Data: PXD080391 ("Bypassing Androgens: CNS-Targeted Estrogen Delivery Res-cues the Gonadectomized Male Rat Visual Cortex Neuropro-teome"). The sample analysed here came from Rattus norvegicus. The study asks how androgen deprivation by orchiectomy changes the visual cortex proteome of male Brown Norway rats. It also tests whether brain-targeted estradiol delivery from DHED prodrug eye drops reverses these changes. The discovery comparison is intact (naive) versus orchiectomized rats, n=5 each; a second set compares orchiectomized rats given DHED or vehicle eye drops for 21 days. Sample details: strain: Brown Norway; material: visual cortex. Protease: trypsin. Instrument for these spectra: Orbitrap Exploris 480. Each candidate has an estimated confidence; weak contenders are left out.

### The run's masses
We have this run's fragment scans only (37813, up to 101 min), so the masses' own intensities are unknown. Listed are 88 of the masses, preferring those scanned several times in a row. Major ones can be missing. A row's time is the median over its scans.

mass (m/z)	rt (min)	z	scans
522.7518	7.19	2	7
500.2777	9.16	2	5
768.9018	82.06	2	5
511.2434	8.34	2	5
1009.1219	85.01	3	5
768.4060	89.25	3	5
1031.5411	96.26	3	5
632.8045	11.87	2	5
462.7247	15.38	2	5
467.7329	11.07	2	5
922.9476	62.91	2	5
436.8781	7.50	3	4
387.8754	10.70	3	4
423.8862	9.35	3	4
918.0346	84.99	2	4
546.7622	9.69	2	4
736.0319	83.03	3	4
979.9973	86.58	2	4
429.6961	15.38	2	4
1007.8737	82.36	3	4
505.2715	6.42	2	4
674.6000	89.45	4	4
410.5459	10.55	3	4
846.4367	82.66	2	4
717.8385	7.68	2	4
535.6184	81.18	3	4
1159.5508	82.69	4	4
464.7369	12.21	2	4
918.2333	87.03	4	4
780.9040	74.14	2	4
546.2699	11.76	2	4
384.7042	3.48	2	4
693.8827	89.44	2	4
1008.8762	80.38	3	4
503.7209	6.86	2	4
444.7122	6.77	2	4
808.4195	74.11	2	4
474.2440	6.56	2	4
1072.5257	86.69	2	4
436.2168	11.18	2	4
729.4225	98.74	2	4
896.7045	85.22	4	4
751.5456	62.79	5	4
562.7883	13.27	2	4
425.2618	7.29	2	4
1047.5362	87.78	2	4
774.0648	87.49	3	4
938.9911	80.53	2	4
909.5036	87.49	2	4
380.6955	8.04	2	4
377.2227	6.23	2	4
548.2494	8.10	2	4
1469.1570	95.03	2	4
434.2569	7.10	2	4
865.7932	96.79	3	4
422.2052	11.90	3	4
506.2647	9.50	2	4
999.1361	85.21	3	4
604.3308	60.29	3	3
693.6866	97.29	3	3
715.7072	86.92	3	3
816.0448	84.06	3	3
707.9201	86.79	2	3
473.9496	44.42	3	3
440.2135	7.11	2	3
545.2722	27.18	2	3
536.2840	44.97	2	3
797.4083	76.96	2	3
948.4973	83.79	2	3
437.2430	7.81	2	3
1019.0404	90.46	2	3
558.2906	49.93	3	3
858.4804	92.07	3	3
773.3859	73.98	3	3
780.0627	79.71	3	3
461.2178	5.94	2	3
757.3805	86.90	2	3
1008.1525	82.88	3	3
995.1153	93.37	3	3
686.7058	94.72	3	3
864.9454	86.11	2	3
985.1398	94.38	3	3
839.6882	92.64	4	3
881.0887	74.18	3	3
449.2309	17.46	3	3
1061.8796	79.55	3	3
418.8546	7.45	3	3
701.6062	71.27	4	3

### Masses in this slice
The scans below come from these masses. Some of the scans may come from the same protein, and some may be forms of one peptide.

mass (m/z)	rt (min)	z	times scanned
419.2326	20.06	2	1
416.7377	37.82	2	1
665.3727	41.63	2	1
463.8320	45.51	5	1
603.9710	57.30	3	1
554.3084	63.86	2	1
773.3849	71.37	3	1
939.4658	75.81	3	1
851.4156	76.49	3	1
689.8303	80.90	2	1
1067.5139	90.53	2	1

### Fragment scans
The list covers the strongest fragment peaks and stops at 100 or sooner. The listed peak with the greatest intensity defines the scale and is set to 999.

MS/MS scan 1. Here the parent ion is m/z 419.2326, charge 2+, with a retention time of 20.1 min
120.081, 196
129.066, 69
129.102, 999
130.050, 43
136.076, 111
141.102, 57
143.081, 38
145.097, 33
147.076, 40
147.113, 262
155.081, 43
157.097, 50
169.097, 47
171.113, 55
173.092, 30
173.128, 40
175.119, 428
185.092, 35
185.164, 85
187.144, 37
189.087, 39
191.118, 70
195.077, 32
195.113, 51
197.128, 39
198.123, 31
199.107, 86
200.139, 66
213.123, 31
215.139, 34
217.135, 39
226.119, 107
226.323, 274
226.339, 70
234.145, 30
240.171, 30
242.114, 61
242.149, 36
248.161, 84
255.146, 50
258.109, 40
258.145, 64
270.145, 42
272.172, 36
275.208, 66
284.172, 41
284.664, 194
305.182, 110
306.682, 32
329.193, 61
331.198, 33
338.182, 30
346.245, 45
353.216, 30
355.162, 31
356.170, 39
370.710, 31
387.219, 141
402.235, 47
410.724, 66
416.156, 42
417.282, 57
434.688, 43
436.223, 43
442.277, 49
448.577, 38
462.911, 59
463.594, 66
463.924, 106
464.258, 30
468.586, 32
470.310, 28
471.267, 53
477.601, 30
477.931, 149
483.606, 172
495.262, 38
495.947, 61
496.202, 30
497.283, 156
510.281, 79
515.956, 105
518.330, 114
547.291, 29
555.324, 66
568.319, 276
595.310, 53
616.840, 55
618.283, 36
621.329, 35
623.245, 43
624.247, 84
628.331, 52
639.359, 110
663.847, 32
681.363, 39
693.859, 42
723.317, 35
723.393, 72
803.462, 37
Potential peptides:
1. TPAPQAPR - 99%
What each peak is:
a2: 171.113
y1: 175.119
b2: 199.107
a3: 242.149
y2-NH3: 255.146
b3: 270.145
y2: 272.172
y5++: 284.664
y4: 471.267
y5: 568.319
y6: 639.359

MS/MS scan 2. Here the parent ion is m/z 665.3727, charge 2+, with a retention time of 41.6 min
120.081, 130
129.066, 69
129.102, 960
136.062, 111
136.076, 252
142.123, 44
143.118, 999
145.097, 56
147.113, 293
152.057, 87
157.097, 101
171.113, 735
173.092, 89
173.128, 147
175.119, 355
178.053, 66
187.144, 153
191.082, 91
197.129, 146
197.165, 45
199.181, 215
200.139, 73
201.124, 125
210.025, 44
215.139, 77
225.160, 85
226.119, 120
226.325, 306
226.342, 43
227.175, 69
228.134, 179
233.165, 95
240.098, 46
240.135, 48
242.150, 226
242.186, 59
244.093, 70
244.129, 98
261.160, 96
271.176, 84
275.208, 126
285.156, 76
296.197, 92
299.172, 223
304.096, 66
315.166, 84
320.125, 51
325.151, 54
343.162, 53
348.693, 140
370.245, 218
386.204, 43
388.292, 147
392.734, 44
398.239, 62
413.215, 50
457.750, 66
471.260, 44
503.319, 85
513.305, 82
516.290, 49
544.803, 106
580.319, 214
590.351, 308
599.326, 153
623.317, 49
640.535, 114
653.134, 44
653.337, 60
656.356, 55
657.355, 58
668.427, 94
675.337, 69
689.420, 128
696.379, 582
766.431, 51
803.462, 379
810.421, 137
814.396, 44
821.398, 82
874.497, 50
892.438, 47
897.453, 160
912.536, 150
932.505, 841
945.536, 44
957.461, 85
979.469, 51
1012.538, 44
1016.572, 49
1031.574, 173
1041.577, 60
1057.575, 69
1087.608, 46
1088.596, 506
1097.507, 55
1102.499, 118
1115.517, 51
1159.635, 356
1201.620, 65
Potential peptides:
1. GLAGVENVSDLKK - 99%
What each peak is:
internal AG: 129.066
y1-H2O: 129.102
a2: 143.118
y1: 147.113
internal GV: 157.097
b2: 171.113
internal AGV: 228.134
b3: 242.150
internal LK: 242.186
internal EN: 244.093
a4: 271.176
y2: 275.208
b4: 299.172
internal VEN-H2O: 325.151
internal VEN: 343.162
a5: 370.245
y3: 388.292
b5: 398.239
y8-H2O++: 457.750
y4: 503.319
y9++: 516.290
y10++: 544.803
y11++: 580.319
y5: 590.351
b7-H2O: 623.317
y6: 689.420
y7: 803.462
y8: 932.505
y9: 1031.574
y10: 1088.596
y11: 1159.635

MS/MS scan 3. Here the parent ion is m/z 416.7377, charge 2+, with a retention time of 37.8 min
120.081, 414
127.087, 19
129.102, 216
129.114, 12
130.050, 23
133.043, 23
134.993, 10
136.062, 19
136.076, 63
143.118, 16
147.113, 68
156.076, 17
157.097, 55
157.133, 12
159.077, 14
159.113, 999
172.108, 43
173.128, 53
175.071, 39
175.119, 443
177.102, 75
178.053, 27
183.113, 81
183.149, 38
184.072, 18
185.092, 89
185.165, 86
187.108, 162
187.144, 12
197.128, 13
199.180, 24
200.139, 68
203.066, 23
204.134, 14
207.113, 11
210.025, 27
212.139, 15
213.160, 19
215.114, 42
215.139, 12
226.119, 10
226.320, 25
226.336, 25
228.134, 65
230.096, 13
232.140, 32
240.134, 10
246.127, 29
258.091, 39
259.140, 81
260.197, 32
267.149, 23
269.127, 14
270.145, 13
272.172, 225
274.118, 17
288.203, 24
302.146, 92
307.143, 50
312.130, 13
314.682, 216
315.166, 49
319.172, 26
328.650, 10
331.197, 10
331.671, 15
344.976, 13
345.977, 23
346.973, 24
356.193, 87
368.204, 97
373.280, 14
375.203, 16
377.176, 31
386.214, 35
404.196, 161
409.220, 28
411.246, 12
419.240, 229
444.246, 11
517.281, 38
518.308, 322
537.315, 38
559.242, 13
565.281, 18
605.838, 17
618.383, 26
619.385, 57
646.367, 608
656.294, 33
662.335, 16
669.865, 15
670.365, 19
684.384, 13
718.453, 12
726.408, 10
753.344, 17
Potential peptides:
1. SVQVFPR - 95%
What each peak is:
imm. F: 120.081
imm. R: 129.114
a2: 159.113
y1: 175.119
b2: 187.108
internal VQ-CO: 200.139
internal VQ: 228.134
y2: 272.172
b3: 315.166
internal QVF: 375.203
y3: 419.240
y4: 518.308
y5: 646.367

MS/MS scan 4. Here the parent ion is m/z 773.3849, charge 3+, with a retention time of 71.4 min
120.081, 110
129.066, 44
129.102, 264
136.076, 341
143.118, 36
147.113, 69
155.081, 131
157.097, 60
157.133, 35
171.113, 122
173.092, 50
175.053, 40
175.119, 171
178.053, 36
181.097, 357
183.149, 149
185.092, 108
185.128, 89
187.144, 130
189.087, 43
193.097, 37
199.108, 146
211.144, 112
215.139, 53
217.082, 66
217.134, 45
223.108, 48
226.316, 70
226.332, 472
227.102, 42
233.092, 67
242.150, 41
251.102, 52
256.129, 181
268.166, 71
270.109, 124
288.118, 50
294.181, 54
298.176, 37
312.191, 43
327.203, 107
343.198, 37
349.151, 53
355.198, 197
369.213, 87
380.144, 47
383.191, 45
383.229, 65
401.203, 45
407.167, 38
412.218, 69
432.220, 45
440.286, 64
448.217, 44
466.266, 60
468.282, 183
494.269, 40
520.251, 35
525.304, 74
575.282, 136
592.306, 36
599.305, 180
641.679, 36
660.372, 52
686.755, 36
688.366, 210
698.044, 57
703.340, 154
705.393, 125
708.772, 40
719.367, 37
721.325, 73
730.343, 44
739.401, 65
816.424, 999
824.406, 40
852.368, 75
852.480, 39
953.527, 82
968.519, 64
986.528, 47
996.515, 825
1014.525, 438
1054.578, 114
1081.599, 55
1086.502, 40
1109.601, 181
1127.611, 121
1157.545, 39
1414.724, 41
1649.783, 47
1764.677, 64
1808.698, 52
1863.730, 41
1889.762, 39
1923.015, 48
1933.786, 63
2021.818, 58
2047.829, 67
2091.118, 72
Potential peptides: not identified

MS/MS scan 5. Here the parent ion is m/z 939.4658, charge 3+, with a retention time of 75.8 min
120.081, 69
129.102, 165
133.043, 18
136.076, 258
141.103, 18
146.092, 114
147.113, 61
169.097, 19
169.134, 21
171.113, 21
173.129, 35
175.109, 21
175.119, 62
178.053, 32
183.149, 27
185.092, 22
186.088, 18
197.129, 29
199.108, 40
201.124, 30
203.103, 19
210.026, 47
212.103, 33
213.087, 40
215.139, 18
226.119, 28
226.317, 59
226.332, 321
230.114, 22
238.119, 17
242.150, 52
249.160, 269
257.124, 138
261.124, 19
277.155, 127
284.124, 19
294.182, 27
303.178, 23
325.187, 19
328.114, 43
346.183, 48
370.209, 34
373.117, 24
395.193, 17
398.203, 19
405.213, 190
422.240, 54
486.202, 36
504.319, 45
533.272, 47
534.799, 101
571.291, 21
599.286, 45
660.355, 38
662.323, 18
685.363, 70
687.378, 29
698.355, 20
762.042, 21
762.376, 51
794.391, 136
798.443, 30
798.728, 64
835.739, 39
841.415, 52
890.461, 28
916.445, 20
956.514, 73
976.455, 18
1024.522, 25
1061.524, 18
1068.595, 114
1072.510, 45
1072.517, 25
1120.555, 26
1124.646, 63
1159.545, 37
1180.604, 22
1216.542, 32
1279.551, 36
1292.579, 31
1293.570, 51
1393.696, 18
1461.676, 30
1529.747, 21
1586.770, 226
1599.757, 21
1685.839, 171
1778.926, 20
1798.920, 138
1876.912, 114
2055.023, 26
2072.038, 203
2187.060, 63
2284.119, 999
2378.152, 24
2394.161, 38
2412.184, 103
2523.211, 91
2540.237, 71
Potential peptides:
1. YLQQPDC(cam)LLVGTNMDNRLPLENGR - 99%
What each peak is:
imm. C(cam): 133.043
imm. Y: 136.076
y1: 175.119
internal PD-CO: 185.092
internal PD: 213.087
internal QP: 226.119
y4++: 238.119
internal LQ: 242.150
a2: 249.160
internal QQ: 257.124
b2: 277.155
y3: 346.183
internal LQQ: 370.209
internal PDC(cam): 373.117
b3: 405.213
internal PDC(cam)L: 486.202
b4: 533.272
y9++: 534.799
internal PDC(cam)LL: 599.286
y6: 685.363
internal PDC(cam)LLV: 698.355
y7: 798.443
y17++: 956.514
y9: 1068.595
y13: 1529.747
y14: 1586.770
y15: 1685.839
y16: 1798.920
y18-NH3: 2055.023
y18: 2072.038
y19: 2187.060
y20: 2284.119
y21-H2O: 2394.161
y21: 2412.184
y22-NH3: 2523.211
y22: 2540.237

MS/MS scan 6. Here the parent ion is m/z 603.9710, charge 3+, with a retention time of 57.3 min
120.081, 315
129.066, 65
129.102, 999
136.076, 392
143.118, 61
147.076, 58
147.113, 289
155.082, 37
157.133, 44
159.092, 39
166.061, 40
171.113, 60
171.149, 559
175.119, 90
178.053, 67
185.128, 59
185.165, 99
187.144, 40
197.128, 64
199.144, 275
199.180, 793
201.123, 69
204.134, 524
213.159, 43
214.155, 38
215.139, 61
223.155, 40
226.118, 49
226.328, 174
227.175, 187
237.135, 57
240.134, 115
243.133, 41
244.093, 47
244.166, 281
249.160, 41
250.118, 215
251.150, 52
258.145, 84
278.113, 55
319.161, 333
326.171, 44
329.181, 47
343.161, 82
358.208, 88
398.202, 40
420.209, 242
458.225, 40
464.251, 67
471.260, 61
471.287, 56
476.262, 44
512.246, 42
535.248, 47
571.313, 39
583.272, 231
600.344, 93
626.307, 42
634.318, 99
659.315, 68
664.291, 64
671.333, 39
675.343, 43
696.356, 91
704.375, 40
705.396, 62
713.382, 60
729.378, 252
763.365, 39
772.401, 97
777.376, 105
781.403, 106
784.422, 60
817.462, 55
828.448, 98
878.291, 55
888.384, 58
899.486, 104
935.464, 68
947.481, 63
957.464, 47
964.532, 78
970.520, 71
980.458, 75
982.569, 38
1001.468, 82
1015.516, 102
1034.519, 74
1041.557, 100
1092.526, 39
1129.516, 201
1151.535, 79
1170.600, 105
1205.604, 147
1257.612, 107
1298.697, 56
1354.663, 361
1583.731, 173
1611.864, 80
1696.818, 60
Potential peptides: unknown
A peptide near this m/z would explain some peaks: VVIAEKEAAAVEELNPK (3+), giving y1 147.113, b2 199.144, y2 244.166, y3 358.208, y6 729.378, y7 828.448, y8 899.486, y9 970.520, y10 1041.557, y11 1170.600, y12 1298.697, y15 1611.864

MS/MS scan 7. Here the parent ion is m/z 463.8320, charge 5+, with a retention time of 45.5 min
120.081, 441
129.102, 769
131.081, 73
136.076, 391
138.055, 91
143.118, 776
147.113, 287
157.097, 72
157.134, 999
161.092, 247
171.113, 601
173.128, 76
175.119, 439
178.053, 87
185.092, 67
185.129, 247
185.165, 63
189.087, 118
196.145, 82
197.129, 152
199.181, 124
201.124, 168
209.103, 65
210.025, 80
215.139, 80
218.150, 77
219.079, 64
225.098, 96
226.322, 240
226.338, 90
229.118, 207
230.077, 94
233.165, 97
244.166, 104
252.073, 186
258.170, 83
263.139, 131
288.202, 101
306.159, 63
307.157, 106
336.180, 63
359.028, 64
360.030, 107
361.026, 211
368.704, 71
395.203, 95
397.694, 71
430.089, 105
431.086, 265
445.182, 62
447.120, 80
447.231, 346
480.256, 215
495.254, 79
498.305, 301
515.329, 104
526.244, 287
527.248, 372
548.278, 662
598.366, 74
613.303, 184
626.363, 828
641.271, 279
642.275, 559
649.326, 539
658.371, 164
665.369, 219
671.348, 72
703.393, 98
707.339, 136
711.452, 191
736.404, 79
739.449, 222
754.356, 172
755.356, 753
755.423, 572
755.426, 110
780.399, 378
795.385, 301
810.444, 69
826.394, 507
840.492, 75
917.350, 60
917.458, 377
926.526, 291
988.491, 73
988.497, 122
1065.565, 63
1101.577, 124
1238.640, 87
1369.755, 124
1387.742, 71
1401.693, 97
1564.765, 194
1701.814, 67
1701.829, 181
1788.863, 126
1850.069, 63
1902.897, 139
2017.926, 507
Potential peptides: no peptide assigned
A peptide near this m/z would explain some peaks: LRLDQLTTNSAR (3+), giving y1 175.119, y4 447.231, b4 498.305, y5 548.278, b5 626.363, y6 649.326, b6 739.449, b7 840.492

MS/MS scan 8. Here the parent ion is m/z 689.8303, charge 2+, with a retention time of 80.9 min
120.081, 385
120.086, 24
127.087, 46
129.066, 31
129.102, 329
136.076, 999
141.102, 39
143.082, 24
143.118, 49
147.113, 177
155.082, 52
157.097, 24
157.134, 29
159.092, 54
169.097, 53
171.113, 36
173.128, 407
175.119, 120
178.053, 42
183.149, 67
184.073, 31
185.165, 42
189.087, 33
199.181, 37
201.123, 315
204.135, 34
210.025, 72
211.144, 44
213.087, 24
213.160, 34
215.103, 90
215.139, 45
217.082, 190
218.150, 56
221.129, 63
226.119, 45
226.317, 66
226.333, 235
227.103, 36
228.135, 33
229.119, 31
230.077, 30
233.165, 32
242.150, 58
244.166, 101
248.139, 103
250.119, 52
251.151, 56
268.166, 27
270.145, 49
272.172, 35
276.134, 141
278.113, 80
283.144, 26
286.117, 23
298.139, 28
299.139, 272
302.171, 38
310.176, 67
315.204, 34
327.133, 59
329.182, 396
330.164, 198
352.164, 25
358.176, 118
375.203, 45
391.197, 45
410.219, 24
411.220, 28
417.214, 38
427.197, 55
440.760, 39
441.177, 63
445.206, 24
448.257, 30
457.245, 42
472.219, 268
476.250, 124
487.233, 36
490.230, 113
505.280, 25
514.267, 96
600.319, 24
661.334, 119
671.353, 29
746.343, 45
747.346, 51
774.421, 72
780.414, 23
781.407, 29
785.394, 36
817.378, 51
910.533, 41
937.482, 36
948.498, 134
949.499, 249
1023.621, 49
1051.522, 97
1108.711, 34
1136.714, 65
Potential peptides:
1. YYNYIFGFYK isolated at M+1 - 98%
What each peak is:
imm. F: 120.081
y1-H2O: 129.102
imm. Y: 136.076
y1: 147.113
a2: 299.139
y2: 310.176
b2: 327.133
internal FGF: 352.164
internal NYI: 391.197
b3: 441.177
y3: 457.245
y4: 514.267
y5: 661.334
y6: 774.421
y7: 937.482
y8: 1051.522

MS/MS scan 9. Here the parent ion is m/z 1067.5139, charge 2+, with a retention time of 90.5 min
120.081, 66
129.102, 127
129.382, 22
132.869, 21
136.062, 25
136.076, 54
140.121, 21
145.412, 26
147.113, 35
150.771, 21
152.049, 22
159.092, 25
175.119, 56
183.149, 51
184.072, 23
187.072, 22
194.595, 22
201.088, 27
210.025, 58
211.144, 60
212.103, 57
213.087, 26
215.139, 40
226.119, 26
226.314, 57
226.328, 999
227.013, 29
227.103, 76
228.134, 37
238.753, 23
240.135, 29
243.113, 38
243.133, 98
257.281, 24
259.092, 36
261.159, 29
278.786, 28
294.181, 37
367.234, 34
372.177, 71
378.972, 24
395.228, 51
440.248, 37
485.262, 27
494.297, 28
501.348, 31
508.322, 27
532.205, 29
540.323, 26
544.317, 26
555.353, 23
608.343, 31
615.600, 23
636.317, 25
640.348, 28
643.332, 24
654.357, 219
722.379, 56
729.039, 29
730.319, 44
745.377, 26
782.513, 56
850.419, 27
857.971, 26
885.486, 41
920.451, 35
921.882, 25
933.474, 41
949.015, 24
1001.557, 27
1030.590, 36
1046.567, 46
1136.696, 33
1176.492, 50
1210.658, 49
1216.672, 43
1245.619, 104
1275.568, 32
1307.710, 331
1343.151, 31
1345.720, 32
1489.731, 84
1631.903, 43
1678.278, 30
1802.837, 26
Potential peptides:
1. LEELC(cam)PFPLDSLQQEMGK - 90%
What each peak is:
imm. F: 120.081
y1-H2O: 129.102
y1: 147.113
a2: 215.139
b2: 243.133
b3: 372.177
b4: 485.262
y13++: 745.377
y8: 920.451
y11: 1245.619
y13: 1489.731

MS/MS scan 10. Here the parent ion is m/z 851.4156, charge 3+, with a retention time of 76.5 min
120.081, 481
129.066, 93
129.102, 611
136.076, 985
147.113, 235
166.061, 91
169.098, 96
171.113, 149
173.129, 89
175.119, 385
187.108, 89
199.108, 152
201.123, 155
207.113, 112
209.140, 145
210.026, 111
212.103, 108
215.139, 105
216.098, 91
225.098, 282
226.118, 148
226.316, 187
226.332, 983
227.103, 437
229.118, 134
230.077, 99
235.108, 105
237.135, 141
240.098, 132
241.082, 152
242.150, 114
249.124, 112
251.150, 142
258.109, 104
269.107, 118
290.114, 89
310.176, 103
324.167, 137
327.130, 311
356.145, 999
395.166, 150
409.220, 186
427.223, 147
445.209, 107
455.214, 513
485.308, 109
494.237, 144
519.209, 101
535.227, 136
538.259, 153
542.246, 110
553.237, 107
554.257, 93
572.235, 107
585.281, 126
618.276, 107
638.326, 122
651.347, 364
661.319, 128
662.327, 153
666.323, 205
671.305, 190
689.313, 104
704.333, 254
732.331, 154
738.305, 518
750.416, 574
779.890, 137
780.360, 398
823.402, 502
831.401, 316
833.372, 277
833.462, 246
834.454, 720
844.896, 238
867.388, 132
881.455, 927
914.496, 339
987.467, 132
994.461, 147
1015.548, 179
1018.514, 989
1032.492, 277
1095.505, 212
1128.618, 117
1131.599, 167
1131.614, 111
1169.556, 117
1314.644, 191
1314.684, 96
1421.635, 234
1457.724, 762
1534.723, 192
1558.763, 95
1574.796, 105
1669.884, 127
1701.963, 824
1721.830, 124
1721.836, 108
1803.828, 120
Potential peptides:
1. GSYSLSHVYTPNDIHMVLEYAR - 99%
What each peak is:
imm. Y: 136.076
y1: 175.119
b3-H2O: 290.114
internal SHV: 324.167
internal PND: 327.130
y3: 409.220
y4: 538.259
y5: 651.347
a7: 704.333
b7: 732.331
y6: 750.416
y13++: 779.890
b8: 831.401
y7: 881.455
b9: 994.461
y8: 1018.514
b10: 1095.505
y9: 1131.599
b13: 1421.635
y12: 1457.724
b14: 1534.723
y13: 1558.763
y14: 1721.830

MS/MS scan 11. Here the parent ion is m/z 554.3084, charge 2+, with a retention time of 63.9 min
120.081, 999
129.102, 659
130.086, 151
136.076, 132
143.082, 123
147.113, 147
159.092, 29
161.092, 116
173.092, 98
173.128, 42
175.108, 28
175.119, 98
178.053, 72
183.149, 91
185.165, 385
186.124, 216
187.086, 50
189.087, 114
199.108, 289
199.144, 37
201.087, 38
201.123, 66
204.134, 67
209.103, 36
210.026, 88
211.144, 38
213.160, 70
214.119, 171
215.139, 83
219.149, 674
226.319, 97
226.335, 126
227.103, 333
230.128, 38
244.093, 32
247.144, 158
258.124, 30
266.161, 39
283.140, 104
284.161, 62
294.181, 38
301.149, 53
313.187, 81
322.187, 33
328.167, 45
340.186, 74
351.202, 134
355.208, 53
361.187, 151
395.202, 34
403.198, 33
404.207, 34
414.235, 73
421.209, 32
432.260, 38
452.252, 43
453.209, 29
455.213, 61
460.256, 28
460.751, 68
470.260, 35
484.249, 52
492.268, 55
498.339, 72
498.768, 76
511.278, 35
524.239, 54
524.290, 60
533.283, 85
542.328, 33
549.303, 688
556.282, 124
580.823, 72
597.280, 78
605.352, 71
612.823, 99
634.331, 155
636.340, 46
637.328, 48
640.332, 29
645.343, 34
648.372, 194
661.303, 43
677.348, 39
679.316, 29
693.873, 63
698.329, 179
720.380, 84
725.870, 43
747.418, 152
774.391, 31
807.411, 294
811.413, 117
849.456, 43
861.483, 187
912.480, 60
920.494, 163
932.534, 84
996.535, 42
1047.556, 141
Potential peptides:
1. FVNVVPTFGK - 90%
What each peak is:
imm. F: 120.081
y1-H2O: 129.102
y1-NH3: 130.086
y1: 147.113
y2-H2O: 186.124
y2: 204.134
a2: 219.149
b2: 247.144
internal VNV: 313.187
y3: 351.202
b3: 361.187
internal PTFG: 403.198
a4: 432.260
y4: 452.252
b4: 460.256
y5: 549.303
y6: 648.372
y8: 861.483

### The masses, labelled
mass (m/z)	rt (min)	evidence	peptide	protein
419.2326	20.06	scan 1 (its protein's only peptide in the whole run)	TPAPQAPR	Ccdc97 (rests on one peptide)
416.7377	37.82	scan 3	SVQVFPR	Hexb
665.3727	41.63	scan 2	GLAGVENVSDLKK	Pygm
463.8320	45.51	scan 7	not assigned	-
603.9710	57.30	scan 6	not assigned	-
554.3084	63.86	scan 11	FVNVVPTFGK	-
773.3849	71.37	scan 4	not assigned	-
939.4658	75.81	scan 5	YLQQPDC(cam)LLVGTNMDNRLPLENGR	Pgp
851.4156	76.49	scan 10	GSYSLSHVYTPNDIHMVLEYAR	Hexb
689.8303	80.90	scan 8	YYNYIFGFYK isolated at M+1	Hexb
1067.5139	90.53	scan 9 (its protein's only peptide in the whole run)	LEELC(cam)PFPLDSLQQEMGK	Dhtkd1 (rests on one peptide)

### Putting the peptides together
- Scans 3, 8 and 10: 3 peptides of Beta-hexosaminidase subunit beta (Hexb, Q6AXR4). These scans cover residues 40-46, 79-88 and 236-257 of its 537 residues.